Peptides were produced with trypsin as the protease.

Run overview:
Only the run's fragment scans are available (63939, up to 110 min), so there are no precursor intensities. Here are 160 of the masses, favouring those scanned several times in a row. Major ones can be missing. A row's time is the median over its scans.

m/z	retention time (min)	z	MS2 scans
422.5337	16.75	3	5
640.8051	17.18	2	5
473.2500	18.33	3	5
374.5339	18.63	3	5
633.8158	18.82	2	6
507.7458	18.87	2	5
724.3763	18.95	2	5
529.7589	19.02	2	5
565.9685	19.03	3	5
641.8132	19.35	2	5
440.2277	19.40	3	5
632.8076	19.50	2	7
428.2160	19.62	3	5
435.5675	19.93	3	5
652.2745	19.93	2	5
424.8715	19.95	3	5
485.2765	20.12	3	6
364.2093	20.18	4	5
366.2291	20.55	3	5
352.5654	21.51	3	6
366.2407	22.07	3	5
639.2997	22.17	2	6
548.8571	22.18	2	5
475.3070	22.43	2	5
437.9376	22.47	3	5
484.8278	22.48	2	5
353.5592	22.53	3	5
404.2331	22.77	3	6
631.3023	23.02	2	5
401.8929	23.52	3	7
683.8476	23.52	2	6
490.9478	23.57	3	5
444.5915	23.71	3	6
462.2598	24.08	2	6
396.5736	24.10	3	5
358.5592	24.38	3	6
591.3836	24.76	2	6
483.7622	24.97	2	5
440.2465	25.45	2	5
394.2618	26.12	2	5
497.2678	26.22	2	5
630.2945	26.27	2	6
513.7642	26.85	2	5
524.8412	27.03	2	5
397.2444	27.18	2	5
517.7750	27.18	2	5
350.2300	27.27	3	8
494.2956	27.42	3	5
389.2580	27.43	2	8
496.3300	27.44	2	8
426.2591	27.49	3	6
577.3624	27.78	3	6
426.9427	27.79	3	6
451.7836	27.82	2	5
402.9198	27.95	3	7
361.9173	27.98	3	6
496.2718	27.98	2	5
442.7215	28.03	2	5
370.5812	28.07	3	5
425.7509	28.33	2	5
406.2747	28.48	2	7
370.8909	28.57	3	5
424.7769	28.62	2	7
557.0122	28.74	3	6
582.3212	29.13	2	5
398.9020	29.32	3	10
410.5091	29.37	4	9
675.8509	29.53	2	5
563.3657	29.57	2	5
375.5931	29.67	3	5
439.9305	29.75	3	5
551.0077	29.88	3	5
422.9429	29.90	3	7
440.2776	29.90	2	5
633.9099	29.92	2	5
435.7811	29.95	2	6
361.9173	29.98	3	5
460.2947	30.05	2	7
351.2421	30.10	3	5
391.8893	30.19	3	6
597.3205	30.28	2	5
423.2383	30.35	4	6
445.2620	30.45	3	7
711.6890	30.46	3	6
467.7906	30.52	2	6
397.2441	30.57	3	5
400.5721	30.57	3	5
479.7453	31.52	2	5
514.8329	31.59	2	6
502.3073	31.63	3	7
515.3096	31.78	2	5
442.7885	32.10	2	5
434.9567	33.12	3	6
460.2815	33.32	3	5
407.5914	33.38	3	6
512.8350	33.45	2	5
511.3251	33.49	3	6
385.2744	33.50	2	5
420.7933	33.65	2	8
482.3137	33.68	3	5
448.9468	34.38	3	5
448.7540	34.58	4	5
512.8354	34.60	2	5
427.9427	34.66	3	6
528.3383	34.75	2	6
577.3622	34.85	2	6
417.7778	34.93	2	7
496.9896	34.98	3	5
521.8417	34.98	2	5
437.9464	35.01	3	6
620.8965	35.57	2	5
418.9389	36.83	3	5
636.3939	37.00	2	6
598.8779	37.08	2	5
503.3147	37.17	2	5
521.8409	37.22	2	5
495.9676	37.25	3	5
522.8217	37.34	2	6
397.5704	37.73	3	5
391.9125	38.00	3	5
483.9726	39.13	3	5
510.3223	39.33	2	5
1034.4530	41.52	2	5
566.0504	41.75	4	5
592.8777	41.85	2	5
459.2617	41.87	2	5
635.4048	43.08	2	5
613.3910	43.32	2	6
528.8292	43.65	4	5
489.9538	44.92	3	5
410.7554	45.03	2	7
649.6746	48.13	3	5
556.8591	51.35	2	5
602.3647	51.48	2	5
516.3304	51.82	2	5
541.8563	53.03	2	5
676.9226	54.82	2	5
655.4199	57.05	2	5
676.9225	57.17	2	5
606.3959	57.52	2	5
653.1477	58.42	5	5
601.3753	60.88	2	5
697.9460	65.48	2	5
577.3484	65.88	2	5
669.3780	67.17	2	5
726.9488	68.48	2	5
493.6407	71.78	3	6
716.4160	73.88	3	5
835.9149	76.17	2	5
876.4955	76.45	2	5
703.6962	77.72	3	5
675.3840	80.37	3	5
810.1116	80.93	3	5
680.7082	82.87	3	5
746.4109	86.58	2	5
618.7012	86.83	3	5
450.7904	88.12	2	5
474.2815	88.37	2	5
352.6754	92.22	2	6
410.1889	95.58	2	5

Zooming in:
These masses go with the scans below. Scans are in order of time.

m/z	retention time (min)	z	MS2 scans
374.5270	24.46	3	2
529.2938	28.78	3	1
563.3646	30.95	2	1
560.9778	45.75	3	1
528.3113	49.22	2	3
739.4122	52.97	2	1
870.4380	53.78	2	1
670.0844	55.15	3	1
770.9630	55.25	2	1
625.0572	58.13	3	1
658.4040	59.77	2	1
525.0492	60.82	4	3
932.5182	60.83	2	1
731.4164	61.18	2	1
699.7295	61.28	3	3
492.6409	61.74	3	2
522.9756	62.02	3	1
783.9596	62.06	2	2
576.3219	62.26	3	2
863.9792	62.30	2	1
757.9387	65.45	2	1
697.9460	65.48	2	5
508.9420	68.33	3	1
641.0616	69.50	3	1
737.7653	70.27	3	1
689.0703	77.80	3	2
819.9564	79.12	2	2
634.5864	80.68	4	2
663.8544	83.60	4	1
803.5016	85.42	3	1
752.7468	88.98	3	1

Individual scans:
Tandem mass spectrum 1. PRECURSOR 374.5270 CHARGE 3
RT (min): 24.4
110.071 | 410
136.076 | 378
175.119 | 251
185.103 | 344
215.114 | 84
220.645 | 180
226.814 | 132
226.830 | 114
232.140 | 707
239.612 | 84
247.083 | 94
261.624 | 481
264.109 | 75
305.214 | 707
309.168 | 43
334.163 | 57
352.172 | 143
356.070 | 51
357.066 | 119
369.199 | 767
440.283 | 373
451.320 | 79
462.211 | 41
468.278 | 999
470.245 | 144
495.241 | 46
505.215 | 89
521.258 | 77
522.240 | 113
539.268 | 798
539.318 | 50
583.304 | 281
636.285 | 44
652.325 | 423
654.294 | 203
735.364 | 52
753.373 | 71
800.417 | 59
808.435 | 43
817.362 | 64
Assignment: [TMTpro]-YDS[Dehydrated]THGR (confidence 0.85)
Annotated peaks:
175.119 → y1
232.140 → y2
369.199 → y3
185.103 → y3^2
470.245 → y4
539.268 → y5
654.294 → y6
468.278 → b1
583.304 → b2
652.325 → b3
753.373 → b4
215.114 → y2-NH3
352.172 → y3-NH3
521.258 → y5-H2O
522.240 → y5-NH3
261.624 → y5-NH3^2
636.285 → y6-H2O
735.364 → b4-H2O
440.283 → a1
110.071 → H immonium
136.076 → Y immonium
305.214 → cleaved tag

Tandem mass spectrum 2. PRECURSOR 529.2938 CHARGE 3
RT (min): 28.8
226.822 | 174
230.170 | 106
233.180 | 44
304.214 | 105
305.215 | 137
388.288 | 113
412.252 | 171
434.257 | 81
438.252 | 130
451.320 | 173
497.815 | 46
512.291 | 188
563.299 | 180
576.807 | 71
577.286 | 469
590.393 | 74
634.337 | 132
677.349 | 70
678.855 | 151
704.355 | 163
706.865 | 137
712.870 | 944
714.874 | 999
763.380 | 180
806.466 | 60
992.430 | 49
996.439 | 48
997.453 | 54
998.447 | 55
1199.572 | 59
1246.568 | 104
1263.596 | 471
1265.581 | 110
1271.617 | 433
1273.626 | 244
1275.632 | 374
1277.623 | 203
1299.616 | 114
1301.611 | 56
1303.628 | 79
Assignment: [TMTpro]-EEAESERK[TMTpro] (confidence 0.99)
Annotated peaks:
451.320 → y1
304.214 → y2^2
412.252 → y4^2
512.291 → y6^2
576.807 → y7^2
434.257 → b1
563.299 → b2
634.337 → b3
763.380 → b4
590.393 → y2-NH3
806.466 → y4-NH3
305.215 → cleaved tag

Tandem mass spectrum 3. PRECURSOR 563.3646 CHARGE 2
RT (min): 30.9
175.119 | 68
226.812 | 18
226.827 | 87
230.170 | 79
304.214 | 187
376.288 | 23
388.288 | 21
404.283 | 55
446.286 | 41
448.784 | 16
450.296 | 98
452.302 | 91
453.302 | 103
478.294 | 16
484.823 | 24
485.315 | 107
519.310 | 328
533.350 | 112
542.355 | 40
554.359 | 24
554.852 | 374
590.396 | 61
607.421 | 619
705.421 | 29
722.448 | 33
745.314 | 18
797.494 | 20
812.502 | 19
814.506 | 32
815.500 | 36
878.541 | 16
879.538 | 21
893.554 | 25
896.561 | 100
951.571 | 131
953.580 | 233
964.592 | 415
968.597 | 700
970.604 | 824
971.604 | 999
Assignment: unknown

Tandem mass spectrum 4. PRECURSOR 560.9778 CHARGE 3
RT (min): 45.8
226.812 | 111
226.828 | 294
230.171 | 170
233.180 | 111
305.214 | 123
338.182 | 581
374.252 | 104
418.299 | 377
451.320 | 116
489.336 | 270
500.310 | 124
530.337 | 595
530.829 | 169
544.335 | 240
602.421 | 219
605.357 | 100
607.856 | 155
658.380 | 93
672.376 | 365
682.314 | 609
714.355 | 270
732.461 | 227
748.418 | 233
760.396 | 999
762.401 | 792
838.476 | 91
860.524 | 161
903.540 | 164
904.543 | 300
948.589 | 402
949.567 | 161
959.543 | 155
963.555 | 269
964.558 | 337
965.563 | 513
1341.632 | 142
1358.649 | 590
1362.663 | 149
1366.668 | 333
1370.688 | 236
Assignment: [TMTpro]-FK[TMTpro]DSGAEYR (confidence 0.90)
Annotated peaks:
338.182 → y2
682.314 → y6
500.310 → b3^2
607.856 → b6^2
672.376 → b7^2
305.214 → cleaved tag

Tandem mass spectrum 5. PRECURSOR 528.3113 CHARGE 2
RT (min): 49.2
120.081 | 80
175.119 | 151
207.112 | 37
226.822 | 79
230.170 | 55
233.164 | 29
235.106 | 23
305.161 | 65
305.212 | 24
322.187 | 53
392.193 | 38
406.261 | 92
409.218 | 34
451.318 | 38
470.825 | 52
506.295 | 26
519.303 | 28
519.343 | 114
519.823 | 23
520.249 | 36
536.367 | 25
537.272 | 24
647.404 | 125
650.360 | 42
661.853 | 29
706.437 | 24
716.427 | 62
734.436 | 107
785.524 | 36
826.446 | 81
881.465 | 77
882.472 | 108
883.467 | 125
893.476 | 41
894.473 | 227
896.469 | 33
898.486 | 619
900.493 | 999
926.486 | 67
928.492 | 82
Assignment: [TMTpro]-TIGAYAR (confidence 0.45)
Annotated peaks:
175.119 → y1
409.218 → y3
537.272 → y5
650.360 → y6
406.261 → b1
519.343 → b2
647.404 → b4
392.193 → y3-NH3
520.249 → y5-NH3
519.303 → precursor-H2O^2
305.212 → cleaved tag

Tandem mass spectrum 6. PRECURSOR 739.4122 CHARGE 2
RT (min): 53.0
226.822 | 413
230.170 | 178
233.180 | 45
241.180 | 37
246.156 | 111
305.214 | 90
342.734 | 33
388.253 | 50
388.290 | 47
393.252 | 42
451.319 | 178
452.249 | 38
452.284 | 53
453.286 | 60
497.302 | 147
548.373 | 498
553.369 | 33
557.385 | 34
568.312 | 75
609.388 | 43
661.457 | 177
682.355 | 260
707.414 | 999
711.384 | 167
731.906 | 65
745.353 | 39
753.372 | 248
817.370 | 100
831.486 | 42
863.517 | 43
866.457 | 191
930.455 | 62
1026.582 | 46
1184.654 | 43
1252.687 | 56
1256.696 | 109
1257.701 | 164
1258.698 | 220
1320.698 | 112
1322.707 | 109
Assignment: [TMTpro]-M[Oxidation]YSDLPK[TMTpro] (confidence 0.99)
Annotated peaks:
451.319 → y1
548.373 → y2
661.457 → y3
863.517 → y5
1026.582 → y6
452.249 → b1
817.370 → b4
930.455 → b5
753.372 → b4-CH4SO
866.457 → b5-CH4SO
707.414 → precursor-CH4SO^2
305.214 → cleaved tag

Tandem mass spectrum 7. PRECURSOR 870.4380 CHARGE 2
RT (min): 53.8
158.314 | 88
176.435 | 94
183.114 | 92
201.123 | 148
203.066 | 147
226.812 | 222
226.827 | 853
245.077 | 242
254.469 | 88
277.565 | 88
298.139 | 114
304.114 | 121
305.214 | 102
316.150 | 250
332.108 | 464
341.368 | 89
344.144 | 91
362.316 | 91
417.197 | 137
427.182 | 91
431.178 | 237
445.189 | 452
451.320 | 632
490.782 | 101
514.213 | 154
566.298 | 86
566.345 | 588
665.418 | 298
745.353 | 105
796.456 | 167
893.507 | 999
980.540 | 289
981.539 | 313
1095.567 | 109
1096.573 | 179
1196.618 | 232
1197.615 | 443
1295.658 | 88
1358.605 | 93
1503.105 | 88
Assignment: LSDEVTDSPMVDK[TMTpro] (confidence 0.99)
Annotated peaks:
451.320 → y1
566.345 → y2
665.418 → y3
796.456 → y4
893.507 → y5
980.540 → y6
1095.567 → y7
1196.618 → y8
201.123 → b2
316.150 → b3
445.189 → b4
183.114 → b2-H2O
298.139 → b3-H2O
427.182 → b4-H2O
417.197 → a4
203.066 → int SD
245.077 → int DE
304.114 → int TDS
332.108 → int SDE
344.144 → int DEV
431.178 → int SDEV
305.214 → cleaved tag
981.539 → y6 iso1

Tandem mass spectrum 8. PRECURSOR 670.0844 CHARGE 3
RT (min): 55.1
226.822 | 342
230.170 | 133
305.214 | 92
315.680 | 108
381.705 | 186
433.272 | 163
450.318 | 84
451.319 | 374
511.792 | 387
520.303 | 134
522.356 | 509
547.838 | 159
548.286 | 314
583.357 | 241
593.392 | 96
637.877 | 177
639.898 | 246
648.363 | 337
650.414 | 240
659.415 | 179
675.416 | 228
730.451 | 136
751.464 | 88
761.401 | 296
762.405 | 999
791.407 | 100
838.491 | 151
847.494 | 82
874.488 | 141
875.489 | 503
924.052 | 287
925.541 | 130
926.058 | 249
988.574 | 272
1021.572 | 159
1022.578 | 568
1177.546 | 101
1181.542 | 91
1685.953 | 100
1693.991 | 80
Assignment: [TMTpro]-K[TMTpro]VEEAIAHAK[TMTpro] (confidence 0.99)
Annotated peaks:
451.319 → y1
522.356 → y2
659.415 → y3
730.451 → y4
547.838 → b4^2
583.357 → b5^2
639.898 → b6^2
675.416 → b7^2
305.214 → cleaved tag
Further peaks fit a co-eluting peptide: [TMTpro]-GASQNIIPSSTGAAK[TMTpro] (3+, m/z 670.72): b2 433.272, b3 520.303, y3 593.392, b4 648.363, y4 650.414, y5 751.464, b5 762.405, y6 838.491, b6 875.489, b7 988.574, y8 1022.578

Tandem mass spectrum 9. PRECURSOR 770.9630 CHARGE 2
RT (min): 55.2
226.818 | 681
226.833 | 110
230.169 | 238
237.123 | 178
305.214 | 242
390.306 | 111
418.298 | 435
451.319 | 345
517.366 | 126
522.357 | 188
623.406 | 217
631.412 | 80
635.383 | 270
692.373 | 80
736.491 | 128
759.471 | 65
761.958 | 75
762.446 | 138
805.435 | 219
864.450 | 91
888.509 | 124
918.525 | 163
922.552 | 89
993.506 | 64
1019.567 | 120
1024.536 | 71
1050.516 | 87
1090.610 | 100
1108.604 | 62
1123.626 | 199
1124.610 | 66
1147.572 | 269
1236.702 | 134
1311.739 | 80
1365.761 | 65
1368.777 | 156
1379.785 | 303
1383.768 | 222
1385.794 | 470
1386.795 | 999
Assignment: [TMTpro]-LSNGELTAK[TMTpro] (confidence 0.99)
Annotated peaks:
451.319 → y1
522.357 → y2
623.406 → y3
736.491 → y4
922.552 → y6
1123.626 → y8
418.298 → b1
805.435 → b5
918.525 → b6
1019.567 → b7
1090.610 → b8
390.306 → a1
761.958 → precursor-H2O^2
762.446 → precursor-NH3^2
305.214 → cleaved tag

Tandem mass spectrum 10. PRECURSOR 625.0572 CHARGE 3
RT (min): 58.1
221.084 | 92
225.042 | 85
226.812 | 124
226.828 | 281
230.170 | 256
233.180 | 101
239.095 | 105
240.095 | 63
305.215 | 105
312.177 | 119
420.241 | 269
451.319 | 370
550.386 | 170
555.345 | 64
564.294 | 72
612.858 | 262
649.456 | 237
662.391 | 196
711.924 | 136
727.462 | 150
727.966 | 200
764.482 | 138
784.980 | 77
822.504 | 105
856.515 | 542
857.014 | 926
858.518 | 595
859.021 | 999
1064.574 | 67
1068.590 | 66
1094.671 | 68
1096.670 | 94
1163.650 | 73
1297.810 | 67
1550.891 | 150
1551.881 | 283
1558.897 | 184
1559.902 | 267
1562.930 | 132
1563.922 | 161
Assignment: [TMTpro]-DGSLK[TMTpro]DVVK[TMTpro] (confidence 0.99)
Annotated peaks:
451.319 → y1
550.386 → y2
649.456 → y3
764.482 → y4
727.462 → y8^2
420.241 → b1
564.294 → b3
555.345 → b5^2
612.858 → b6^2
662.391 → b7^2
711.924 → b8^2
305.215 → cleaved tag
727.966 → y8^2 iso1

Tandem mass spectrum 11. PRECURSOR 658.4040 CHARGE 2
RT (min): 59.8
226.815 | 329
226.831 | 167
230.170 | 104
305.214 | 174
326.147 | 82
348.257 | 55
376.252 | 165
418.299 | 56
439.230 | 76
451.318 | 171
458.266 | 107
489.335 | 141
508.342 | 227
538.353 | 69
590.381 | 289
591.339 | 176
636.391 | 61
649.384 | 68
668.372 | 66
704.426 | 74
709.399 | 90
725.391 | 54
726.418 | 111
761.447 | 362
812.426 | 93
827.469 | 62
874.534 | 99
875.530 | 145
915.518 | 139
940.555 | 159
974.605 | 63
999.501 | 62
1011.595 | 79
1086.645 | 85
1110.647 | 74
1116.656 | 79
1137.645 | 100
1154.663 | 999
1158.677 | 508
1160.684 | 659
Assignment: [TMTpro]-AITPNNIIR (confidence 0.99)
Annotated peaks:
726.418 → y6
827.469 → y7
940.555 → y8
376.252 → b1
489.335 → b2
590.381 → b3
915.518 → b6
709.399 → y6-NH3
348.257 → a1
305.214 → cleaved tag

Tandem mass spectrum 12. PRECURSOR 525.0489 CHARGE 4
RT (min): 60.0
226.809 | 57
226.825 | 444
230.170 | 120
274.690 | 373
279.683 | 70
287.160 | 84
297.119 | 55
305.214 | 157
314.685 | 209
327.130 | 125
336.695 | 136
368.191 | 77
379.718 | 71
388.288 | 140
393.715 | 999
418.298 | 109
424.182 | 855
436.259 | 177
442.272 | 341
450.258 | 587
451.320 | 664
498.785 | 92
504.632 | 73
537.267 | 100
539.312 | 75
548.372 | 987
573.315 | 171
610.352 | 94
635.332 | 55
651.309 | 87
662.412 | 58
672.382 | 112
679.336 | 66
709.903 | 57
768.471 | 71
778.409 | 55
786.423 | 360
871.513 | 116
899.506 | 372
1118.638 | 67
Assignment: [TMTpro]-HMVNLPPNDLNPK[TMTpro] (confidence 0.99)
Annotated peaks:
451.320 → y1
548.372 → y2
274.690 → y2^2
662.412 → y3
442.272 → b1
573.315 → b2
287.160 → b2^2
672.382 → b3
336.695 → b3^2
786.423 → b4
393.715 → b4^2
899.506 → b5
450.258 → b5^2
498.785 → b6^2
871.513 → a5
327.130 → int PND
424.182 → int PPND
537.267 → int PPNDL
651.309 → int PPNDLN
305.214 → cleaved tag

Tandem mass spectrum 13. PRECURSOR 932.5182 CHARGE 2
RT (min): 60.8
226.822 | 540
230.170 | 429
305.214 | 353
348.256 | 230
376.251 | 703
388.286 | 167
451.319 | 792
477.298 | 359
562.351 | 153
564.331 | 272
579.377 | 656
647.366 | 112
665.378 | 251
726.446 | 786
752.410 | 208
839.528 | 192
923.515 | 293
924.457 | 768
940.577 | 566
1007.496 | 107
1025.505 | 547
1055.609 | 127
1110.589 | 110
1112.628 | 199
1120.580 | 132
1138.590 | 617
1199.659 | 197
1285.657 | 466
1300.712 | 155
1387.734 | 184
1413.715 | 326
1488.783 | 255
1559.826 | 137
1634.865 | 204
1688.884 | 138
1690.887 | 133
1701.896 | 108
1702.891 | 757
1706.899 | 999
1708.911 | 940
Assignment: [TMTpro]-ATSTSGDTLFQK[TMTpro] (confidence 0.99)
Annotated peaks:
451.319 → y1
579.377 → y2
726.446 → y3
839.528 → y4
940.577 → y5
1055.609 → y6
1112.628 → y7
1199.659 → y8
1300.712 → y9
1387.734 → y10
1488.783 → y11
376.251 → b1
477.298 → b2
564.331 → b3
665.378 → b4
752.410 → b5
924.457 → b7
1025.505 → b8
1138.590 → b9
1285.657 → b10
1413.715 → b11
562.351 → y2-NH3
647.366 → b4-H2O
1007.496 → b8-H2O
1120.580 → b9-H2O
348.256 → a1
1110.589 → a9
923.515 → precursor-H2O^2
305.214 → cleaved tag

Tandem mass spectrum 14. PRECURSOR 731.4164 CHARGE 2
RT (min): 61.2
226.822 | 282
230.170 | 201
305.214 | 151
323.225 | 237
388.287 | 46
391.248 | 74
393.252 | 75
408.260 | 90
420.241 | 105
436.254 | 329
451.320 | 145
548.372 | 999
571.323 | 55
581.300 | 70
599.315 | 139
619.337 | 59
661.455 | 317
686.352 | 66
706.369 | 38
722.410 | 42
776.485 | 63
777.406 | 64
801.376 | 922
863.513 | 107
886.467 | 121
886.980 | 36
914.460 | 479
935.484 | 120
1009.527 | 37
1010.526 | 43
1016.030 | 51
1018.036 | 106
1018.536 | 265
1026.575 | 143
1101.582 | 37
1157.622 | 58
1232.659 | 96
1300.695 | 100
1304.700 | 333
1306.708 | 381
Against scan 6, the neutral mass is about 15.99 Da lighter. Recurring here: scan 6's y1, y2, y3, y5 and y6. Shifted by that mass: that scan's b1 to 436.254, b4 to 801.376, b5 to 914.460.
Assignment: [TMTpro]-MYSDLPK[TMTpro] (confidence 0.99)
Annotated peaks:
451.320 → y1
548.372 → y2
661.455 → y3
776.485 → y4
863.513 → y5
1026.575 → y6
436.254 → b1
599.315 → b2
686.352 → b3
801.376 → b4
914.460 → b5
408.260 → a1
571.323 → a2
886.467 → a5
722.410 → precursor-H2O^2
305.214 → cleaved tag

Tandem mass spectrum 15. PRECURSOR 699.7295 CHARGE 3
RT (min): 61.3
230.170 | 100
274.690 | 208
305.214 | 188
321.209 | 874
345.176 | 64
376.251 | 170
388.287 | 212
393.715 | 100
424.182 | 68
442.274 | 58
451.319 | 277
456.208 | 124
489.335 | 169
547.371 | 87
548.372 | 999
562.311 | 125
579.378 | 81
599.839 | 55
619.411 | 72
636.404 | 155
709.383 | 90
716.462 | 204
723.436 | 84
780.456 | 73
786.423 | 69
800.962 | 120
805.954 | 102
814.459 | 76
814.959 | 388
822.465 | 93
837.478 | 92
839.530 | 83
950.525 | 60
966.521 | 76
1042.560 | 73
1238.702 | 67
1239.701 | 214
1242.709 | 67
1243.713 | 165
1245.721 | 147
The same neutral mass as scan 12, in a different charge state. Recurring here: scan 12's b1, b4, b4^2, y1, y2 and y2^2.
Assignment: [TMTpro]-HMVNLPPNDLNPK[TMTpro] (confidence 0.90)
Annotated peaks:
451.319 → y1
548.372 → y2
274.690 → y2^2
599.839 → y8^2
442.274 → b1
786.423 → b4
393.715 → b4^2
709.383 → b10-H2O^2
424.182 → int PPND
305.214 → cleaved tag

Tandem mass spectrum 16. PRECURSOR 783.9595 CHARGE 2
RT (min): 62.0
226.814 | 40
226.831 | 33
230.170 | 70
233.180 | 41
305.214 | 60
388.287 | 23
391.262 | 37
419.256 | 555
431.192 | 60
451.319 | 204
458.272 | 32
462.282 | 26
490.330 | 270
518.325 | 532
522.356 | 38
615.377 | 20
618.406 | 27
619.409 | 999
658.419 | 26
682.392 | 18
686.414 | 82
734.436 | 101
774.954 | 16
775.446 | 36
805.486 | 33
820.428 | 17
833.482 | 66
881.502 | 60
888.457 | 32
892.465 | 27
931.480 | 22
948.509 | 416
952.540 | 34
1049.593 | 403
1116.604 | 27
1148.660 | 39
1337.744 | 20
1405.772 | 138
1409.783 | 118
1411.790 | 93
Assignment: [TMTpro]-NVPAFDPAK[TMTpro] (confidence 0.99)
Annotated peaks:
451.319 → y1
522.356 → y2
619.409 → y3
734.436 → y4
881.502 → y5
952.540 → y6
1049.593 → y7
1148.660 → y8
419.256 → b1
518.325 → b2
615.377 → b3
686.414 → b4
833.482 → b5
948.509 → b6
1116.604 → b8
931.480 → b6-NH3
391.262 → a1
490.330 → a2
658.419 → a4
805.486 → a5
774.954 → precursor-H2O^2
775.446 → precursor-NH3^2
431.192 → int PAFD
305.214 → cleaved tag

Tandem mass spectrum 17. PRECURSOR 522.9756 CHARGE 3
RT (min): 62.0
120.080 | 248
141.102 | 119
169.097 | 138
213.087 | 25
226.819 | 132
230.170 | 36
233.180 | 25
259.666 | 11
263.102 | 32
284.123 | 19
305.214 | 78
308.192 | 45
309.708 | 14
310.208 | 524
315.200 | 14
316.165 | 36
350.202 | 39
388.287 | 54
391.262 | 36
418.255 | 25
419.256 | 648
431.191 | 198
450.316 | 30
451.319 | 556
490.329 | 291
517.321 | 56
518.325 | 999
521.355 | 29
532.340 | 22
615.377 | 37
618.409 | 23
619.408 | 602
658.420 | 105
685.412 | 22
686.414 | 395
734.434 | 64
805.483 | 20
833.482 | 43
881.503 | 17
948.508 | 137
Same neutral mass as scan 16, in a different charge state and at about the same time. Shared peaks include scan 16's b3, b4, b5, b6, y1, y3, y4 and y5.
Assignment: [TMTpro]-NVPAFDPAK[TMTpro] (confidence 0.99)
Annotated peaks:
451.319 → y1
619.408 → y3
310.208 → y3^2
734.434 → y4
881.503 → y5
419.256 → b1
518.325 → b2
615.377 → b3
686.414 → b4
833.482 → b5
948.508 → b6
391.262 → a1
490.329 → a2
658.420 → a4
805.483 → a5
141.102 → int PA-CO
169.097 → int PA
213.087 → int DP
263.102 → int FD
284.123 → int DPA
316.165 → int PAF
431.191 → int PAFD
120.080 → F immonium
305.214 → cleaved tag

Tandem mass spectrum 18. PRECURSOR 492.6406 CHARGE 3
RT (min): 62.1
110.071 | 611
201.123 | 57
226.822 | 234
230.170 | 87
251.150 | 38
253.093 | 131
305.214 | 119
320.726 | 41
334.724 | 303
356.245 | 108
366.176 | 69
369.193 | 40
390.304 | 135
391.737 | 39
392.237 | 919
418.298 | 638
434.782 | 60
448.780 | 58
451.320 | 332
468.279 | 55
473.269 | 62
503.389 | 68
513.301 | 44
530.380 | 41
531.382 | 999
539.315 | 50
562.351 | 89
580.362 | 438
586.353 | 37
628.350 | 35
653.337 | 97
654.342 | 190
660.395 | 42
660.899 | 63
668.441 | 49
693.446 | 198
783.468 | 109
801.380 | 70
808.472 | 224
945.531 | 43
Assignment: [TMTpro]-LLHDIEK[TMTpro] (confidence 0.99)
Annotated peaks:
451.320 → y1
580.362 → y2
693.446 → y3
808.472 → y4
945.531 → y5
473.269 → y5^2
418.298 → b1
531.382 → b2
668.441 → b3
334.724 → b3^2
783.468 → b4
392.237 → b4^2
448.780 → b5^2
513.301 → b6^2
562.351 → y2-H2O
390.304 → a1
503.389 → a2
251.150 → int LH
253.093 → int HD
366.176 → int LHD
110.071 → H immonium
305.214 → cleaved tag

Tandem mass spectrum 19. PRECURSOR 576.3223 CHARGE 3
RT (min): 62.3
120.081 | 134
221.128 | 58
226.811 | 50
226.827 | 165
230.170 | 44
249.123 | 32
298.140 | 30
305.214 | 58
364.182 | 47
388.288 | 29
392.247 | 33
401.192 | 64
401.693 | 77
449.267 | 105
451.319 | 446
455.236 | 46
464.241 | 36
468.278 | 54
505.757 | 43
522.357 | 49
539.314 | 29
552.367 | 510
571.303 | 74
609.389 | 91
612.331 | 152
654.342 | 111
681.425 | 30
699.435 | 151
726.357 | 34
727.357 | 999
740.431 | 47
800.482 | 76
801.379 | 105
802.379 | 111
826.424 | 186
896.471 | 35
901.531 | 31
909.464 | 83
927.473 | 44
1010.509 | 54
Assignment: [TMTpro]-GSYDVTTFTK[TMTpro] (confidence 0.99)
Annotated peaks:
451.319 → y1
552.367 → y2
699.435 → y3
800.482 → y4
901.531 → y5
449.267 → b2
612.331 → b3
727.357 → b4
826.424 → b5
927.473 → b6
681.425 → y3-H2O
909.464 → b6-H2O
1010.509 → b7-H2O
221.128 → int TF-CO
249.123 → int TF
120.081 → F immonium
305.214 → cleaved tag
Further peaks fit a co-eluting peptide: [TMTpro]-YADM[Oxidation]LAMSAK[TMTpro] (3+, m/z 575.64): y2 522.357, b2 539.314, y3 609.389, b3 654.342, y4 740.431, b4 801.379

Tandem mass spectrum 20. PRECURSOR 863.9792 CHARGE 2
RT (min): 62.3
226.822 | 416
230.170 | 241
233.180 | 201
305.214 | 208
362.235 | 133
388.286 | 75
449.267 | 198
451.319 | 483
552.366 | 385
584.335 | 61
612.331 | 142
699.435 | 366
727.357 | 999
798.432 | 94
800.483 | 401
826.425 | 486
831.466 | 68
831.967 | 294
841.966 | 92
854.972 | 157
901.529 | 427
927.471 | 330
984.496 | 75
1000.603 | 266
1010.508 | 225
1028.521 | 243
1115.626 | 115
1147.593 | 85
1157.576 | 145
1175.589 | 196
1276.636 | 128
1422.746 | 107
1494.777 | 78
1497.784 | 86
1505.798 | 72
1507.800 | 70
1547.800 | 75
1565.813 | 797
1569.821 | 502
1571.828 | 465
Same neutral mass as scan 19, at another charge and at about the same time. The peaks in common include that scan's b4, b5, b6, y1, y2, y3, y4 and y5.
Assignment: [TMTpro]-GSYDVTTFTK[TMTpro] (confidence 0.99)
Annotated peaks:
451.319 → y1
552.366 → y2
699.435 → y3
800.483 → y4
901.529 → y5
1000.603 → y6
1115.626 → y7
362.235 → b1
449.267 → b2
612.331 → b3
727.357 → b4
826.425 → b5
927.471 → b6
1028.521 → b7
1175.589 → b8
1276.636 → b9
1010.508 → b7-H2O
1157.576 → b8-H2O
584.335 → a3
798.432 → a5
1147.593 → a8
854.972 → precursor-H2O^2
305.214 → cleaved tag

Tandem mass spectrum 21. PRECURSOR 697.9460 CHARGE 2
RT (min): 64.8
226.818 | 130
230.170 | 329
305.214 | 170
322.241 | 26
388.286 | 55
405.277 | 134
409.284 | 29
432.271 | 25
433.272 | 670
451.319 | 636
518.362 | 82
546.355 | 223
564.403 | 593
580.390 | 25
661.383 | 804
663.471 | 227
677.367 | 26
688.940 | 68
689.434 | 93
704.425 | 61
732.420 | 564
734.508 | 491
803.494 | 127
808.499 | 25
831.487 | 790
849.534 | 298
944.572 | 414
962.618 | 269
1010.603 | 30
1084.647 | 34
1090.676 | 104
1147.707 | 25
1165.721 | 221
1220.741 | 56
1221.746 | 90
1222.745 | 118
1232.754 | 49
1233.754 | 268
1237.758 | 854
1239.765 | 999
Assignment: [TMTpro]-QIDAVLK[TMTpro] (confidence 0.99)
Annotated peaks:
451.319 → y1
564.403 → y2
663.471 → y3
734.508 → y4
849.534 → y5
962.618 → y6
433.272 → b1
546.355 → b2
661.383 → b3
732.420 → b4
831.487 → b5
944.572 → b6
405.277 → a1
518.362 → a2
704.425 → a4
803.494 → a5
688.940 → precursor-H2O^2
689.434 → precursor-NH3^2
305.214 → cleaved tag

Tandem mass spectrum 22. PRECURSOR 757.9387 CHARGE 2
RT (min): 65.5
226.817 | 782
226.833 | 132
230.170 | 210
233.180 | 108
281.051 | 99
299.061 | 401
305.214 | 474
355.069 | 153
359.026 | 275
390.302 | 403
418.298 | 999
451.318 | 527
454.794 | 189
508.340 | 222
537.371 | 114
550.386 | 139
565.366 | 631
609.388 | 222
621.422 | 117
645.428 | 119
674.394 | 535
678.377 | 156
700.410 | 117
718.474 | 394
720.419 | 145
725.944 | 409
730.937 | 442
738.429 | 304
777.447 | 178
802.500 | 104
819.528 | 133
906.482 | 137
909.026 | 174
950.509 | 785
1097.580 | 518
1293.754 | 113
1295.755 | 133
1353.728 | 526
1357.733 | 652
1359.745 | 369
Assignment: [TMTpro]-IFPDETGK[TMTpro] (confidence 0.99)
Annotated peaks:
451.318 → y1
508.340 → y2
609.388 → y3
738.429 → y4
950.509 → y6
1097.580 → y7
418.298 → b1
565.366 → b2
777.447 → b4
906.482 → b5
720.419 → y4-H2O
390.302 → a1
537.371 → a2
305.214 → cleaved tag

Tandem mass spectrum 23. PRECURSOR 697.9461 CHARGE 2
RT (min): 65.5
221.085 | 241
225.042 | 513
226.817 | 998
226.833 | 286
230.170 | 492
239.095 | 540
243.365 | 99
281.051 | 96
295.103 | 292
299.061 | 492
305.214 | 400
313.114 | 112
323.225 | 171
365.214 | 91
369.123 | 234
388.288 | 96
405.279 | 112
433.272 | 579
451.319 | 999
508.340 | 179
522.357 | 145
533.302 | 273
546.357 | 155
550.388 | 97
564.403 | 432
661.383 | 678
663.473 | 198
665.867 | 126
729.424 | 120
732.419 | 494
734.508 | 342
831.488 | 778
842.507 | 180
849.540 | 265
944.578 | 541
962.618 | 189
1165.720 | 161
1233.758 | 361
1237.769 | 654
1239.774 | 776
Same precursor as scan 21. Shared peaks include that scan's b5, b6, y1, y2, y3, y4, y5 and y6.
Assignment: [TMTpro]-QIDAVLK[TMTpro] (confidence 0.99)
Annotated peaks:
451.319 → y1
564.403 → y2
663.473 → y3
734.508 → y4
849.540 → y5
962.618 → y6
433.272 → b1
546.357 → b2
661.383 → b3
732.419 → b4
831.488 → b5
944.578 → b6
405.279 → a1
305.214 → cleaved tag

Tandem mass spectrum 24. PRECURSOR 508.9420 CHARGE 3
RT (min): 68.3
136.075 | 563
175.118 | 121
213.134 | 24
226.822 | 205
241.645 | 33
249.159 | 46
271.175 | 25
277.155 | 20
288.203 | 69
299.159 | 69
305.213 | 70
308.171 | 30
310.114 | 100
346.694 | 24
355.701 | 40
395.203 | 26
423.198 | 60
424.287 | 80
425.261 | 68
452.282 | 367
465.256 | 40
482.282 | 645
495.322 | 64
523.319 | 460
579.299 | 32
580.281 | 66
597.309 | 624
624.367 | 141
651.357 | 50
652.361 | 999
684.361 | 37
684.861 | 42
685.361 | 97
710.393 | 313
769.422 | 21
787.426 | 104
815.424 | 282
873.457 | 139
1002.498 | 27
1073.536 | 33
Assignment: [TMTpro]-FAEYLDGHIR (confidence 0.99)
Annotated peaks:
175.118 → y1
288.203 → y2
425.261 → y3
213.134 → y3^2
482.282 → y4
241.645 → y4^2
597.309 → y5
299.159 → y5^2
710.393 → y6
355.701 → y6^2
873.457 → y7
1002.498 → y8
1073.536 → y9
452.282 → b1
523.319 → b2
652.361 → b3
815.424 → b4
271.175 → y2-NH3
465.256 → y4-NH3
579.299 → y5-H2O
580.281 → y5-NH3
346.694 → y6-H2O^2
424.287 → a1
495.322 → a2
624.367 → a3
787.426 → a4
249.159 → int YL-CO
277.155 → int YL
308.171 → int GHI
310.114 → int DGH
423.198 → int LDGH
136.075 → Y immonium
305.213 → cleaved tag

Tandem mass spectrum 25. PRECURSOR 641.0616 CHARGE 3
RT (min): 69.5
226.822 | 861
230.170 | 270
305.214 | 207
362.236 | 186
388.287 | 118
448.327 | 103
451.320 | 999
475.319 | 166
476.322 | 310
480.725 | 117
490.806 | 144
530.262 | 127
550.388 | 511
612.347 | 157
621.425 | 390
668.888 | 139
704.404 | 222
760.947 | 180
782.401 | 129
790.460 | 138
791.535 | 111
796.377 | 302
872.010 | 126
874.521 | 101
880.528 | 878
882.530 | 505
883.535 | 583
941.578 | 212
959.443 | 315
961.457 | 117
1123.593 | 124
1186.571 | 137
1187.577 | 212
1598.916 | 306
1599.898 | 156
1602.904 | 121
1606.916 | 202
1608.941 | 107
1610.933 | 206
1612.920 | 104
Assignment: [TMTpro]-K[TMTpro]QDENLALLIR (confidence 0.90)
Annotated peaks:
941.578 → y8
490.806 → b3^2
612.347 → b5^2
668.888 → b6^2
704.404 → b7^2
760.947 → b8^2
305.214 → cleaved tag

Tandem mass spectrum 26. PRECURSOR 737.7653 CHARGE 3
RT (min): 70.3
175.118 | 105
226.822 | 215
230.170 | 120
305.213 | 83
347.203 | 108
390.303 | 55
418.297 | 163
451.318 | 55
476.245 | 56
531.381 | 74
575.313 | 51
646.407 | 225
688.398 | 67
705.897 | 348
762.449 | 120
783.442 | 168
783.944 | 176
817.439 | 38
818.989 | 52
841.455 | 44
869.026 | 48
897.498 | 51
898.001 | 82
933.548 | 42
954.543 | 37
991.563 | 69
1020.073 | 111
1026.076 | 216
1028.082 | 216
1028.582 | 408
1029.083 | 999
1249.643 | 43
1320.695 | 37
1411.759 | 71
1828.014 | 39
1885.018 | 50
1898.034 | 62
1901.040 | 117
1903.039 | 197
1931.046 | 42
Assignment: [TMTpro]-LLDQSTK[TMTpro]EIVETAR (confidence 0.99)
Annotated peaks:
175.118 → y1
347.203 → y3
476.245 → y4
575.313 → y5
688.398 → y6
817.439 → y7
783.442 → y11^2
897.498 → y13^2
418.297 → b1
531.381 → b2
646.407 → b3
762.449 → b8^2
818.989 → b9^2
390.303 → a1
305.213 → cleaved tag
783.944 → y11^2 iso1
898.001 → y13^2 iso1

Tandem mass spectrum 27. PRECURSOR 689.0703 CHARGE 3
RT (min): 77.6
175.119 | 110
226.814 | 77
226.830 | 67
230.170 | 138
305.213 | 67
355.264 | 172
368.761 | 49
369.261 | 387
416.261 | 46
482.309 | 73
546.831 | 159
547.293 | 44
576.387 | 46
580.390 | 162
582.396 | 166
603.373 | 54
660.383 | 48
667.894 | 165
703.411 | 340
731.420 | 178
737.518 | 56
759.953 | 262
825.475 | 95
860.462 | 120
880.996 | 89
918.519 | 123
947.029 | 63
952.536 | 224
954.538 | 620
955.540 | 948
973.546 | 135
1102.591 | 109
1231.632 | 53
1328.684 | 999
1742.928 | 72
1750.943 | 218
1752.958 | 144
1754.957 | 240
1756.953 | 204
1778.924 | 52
Assignment: [TMTpro]-K[TMTpro]PEEIEALMVAAR (confidence 0.99)
Annotated peaks:
175.119 → y1
416.261 → y4
660.383 → y6
731.420 → y7
860.462 → y8
973.546 → y9
1102.591 → y10
1231.632 → y11
1328.684 → y12
737.518 → b1
369.261 → b1^2
482.309 → b3^2
546.831 → b4^2
603.373 → b5^2
667.894 → b6^2
703.411 → b7^2
759.953 → b8^2
825.475 → b9^2
955.540 → y9-H2O
305.213 → cleaved tag

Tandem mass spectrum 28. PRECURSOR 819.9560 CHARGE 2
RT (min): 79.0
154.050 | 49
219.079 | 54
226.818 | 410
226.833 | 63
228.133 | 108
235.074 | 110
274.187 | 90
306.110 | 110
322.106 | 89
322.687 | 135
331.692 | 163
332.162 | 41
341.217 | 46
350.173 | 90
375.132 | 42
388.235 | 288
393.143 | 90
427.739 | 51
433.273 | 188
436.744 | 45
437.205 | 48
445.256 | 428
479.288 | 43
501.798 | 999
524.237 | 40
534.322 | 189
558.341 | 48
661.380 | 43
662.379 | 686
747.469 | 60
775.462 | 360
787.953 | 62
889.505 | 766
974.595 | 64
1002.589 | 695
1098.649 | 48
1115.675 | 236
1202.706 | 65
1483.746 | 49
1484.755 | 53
Assignment: [TMTpro]-QTQINLLSSM[Oxidation]AI (confidence 0.80); [TMTpro]-QTQINLLSSM[Oxidation]AL (confidence 0.20)
The sequence fits with Ile and with Leu.
Annotated peaks (first sequence):
350.173 → y3
437.205 → y4
524.237 → y5
433.273 → b1
534.322 → b2
662.379 → b3
775.462 → b4
889.505 → b5
1002.589 → b6
1115.675 → b7
1202.706 → b8
332.162 → y3-H2O
1098.649 → b7-NH3
747.469 → a4
974.595 → a6
787.953 → precursor-CH4SO^2
219.079 → int M[Oxidation]A
228.133 → int IN
235.074 → int SM[Oxidation]
306.110 → int SM[Oxidation]A
322.106 → int SSM[Oxidation]
341.217 → int INL
393.143 → int SSM[Oxidation]A

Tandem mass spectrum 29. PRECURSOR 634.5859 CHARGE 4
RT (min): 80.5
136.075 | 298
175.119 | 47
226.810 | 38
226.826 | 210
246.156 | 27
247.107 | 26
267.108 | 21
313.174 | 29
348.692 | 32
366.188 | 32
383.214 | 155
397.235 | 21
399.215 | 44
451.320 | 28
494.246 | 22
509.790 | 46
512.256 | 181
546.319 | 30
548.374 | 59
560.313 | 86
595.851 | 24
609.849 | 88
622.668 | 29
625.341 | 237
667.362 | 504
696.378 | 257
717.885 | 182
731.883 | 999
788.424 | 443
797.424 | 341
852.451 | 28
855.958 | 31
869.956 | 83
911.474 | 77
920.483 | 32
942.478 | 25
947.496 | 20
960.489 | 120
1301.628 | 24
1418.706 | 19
Assignment: [TMTpro]-NAFRPQTVDELYTALEHAR (confidence 0.99)
Annotated peaks:
175.119 → y1
246.156 → y2
383.214 → y3
512.256 → y4
625.341 → y5
313.174 → y5^2
696.378 → y6
348.692 → y6^2
797.424 → y7
399.215 → y7^2
960.489 → y8
397.235 → b4^2
509.790 → b6^2
560.313 → b7^2
609.849 → b8^2
667.362 → b9^2
731.883 → b10^2
788.424 → b11^2
869.956 → b12^2
920.483 → b13^2
366.188 → y3-NH3
494.246 → y4-H2O
942.478 → y8-H2O
911.474 → b13-H2O^2
267.108 → int EH
136.075 → Y immonium

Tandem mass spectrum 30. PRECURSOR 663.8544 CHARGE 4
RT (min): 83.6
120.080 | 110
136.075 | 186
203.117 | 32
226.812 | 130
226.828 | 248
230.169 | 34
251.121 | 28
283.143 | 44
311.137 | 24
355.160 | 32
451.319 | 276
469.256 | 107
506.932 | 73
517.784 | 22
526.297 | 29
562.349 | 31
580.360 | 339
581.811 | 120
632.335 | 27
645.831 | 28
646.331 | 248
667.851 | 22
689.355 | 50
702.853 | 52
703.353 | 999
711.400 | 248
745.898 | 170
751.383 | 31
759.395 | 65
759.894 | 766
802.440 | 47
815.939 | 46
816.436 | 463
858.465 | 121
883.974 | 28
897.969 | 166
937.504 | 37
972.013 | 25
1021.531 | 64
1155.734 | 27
Assignment: [TMTpro]-RYPSEPQENLLYFMEK[TMTpro] (confidence 0.99)
Annotated peaks:
451.319 → y1
580.360 → y2
711.400 → y3
858.465 → y4
1021.531 → y5
745.898 → y9^2
937.504 → b5
469.256 → b5^2
517.784 → b6^2
581.811 → b7^2
646.331 → b8^2
703.353 → b9^2
759.894 → b10^2
816.436 → b11^2
897.969 → b12^2
562.349 → y2-H2O
751.383 → b10-NH3^2
283.143 → int YF-CO
311.137 → int YF
355.160 → int EPQ
120.080 → F immonium
136.075 → Y immonium

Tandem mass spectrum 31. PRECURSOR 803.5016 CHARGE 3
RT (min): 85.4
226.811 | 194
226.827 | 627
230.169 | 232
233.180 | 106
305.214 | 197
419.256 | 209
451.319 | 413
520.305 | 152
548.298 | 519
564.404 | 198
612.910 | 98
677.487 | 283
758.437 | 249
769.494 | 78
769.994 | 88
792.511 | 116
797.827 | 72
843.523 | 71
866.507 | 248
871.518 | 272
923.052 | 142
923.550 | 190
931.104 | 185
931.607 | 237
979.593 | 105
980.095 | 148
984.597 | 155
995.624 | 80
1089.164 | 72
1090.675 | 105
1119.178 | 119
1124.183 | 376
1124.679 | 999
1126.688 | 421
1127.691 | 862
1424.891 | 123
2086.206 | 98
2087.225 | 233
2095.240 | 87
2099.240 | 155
Assignment: [TMTpro]-NEPLLLAEK[TMTpro]DLLK[TMTpro] (confidence 0.99)
Annotated peaks:
451.319 → y1
564.404 → y2
677.487 → y3
792.511 → y4
612.910 → y5^2
1424.891 → y7
769.494 → y8^2
931.104 → y11^2
995.624 → y12^2
419.256 → b1
548.298 → b2
758.437 → b4
871.518 → b5
984.597 → b6
866.507 → b10^2
923.052 → b11^2
979.593 → b12^2
520.305 → a2
843.523 → a5
797.827 → precursor-NH3^3
305.214 → cleaved tag
769.994 → y8^2 iso1
923.550 → b11^2 iso1
931.607 → y11^2 iso1
980.095 → b12^2 iso1

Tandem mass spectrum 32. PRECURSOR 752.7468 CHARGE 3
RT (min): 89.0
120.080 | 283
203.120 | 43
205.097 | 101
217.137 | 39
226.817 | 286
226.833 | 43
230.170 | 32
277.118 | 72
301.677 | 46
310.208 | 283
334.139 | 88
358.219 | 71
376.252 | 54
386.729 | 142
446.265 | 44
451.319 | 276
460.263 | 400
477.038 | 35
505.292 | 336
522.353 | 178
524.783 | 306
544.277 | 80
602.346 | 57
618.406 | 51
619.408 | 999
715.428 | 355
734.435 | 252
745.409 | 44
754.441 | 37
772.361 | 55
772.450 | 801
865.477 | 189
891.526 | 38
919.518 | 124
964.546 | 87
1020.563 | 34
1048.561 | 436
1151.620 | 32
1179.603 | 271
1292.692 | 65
Assignment: [TMTpro]-AEPLGFEMIVMDPAK[TMTpro] (confidence 0.99)
Annotated peaks:
451.319 → y1
522.353 → y2
619.408 → y3
310.208 → y3^2
734.435 → y4
865.477 → y5
964.546 → y6
376.252 → b1
505.292 → b2
602.346 → b3
715.428 → b4
772.450 → b5
919.518 → b6
1048.561 → b7
1179.603 → b8
1292.692 → b9
754.441 → b5-H2O
891.526 → a6
1020.563 → a7
205.097 → int GF
277.118 → int FE
334.139 → int GFE
544.277 → int PLGFE
120.080 → F immonium

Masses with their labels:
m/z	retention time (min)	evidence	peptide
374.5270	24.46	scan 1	[TMTpro]-YDS[Dehydrated]THGR
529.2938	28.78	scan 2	[TMTpro]-EEAESERK[TMTpro]
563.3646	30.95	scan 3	unknown
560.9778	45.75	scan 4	[TMTpro]-FK[TMTpro]DSGAEYR
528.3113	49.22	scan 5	[TMTpro]-TIGAYAR (only a guess)
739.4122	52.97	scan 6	[TMTpro]-M[Oxidation]YSDLPK[TMTpro]
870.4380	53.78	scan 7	LSDEVTDSPMVDK[TMTpro]
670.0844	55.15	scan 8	[TMTpro]-K[TMTpro]VEEAIAHAK[TMTpro]
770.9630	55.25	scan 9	[TMTpro]-LSNGELTAK[TMTpro]
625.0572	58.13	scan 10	[TMTpro]-DGSLK[TMTpro]DVVK[TMTpro]
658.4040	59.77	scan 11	[TMTpro]-AITPNNIIR
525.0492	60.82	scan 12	[TMTpro]-HMVNLPPNDLNPK[TMTpro]
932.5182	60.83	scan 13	[TMTpro]-ATSTSGDTLFQK[TMTpro]
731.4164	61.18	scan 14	[TMTpro]-MYSDLPK[TMTpro]
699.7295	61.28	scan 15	[TMTpro]-HMVNLPPNDLNPK[TMTpro]
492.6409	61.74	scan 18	[TMTpro]-LLHDIEK[TMTpro]
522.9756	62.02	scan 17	[TMTpro]-NVPAFDPAK[TMTpro]
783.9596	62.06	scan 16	[TMTpro]-NVPAFDPAK[TMTpro]
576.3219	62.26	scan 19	[TMTpro]-GSYDVTTFTK[TMTpro]
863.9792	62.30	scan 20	[TMTpro]-GSYDVTTFTK[TMTpro]
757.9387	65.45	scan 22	[TMTpro]-IFPDETGK[TMTpro]
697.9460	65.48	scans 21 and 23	[TMTpro]-QIDAVLK[TMTpro]
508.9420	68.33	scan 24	[TMTpro]-FAEYLDGHIR
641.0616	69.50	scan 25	[TMTpro]-K[TMTpro]QDENLALLIR
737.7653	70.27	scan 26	[TMTpro]-LLDQSTK[TMTpro]EIVETAR
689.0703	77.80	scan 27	[TMTpro]-K[TMTpro]PEEIEALMVAAR
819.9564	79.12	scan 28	[TMTpro]-QTQINLLSSM[Oxidation]AI (I or L uncertain)
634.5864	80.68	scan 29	[TMTpro]-NAFRPQTVDELYTALEHAR
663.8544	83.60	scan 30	[TMTpro]-RYPSEPQENLLYFMEK[TMTpro]
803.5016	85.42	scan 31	[TMTpro]-NEPLLLAEK[TMTpro]DLLK[TMTpro]
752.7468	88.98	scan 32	[TMTpro]-AEPLGFEMIVMDPAK[TMTpro]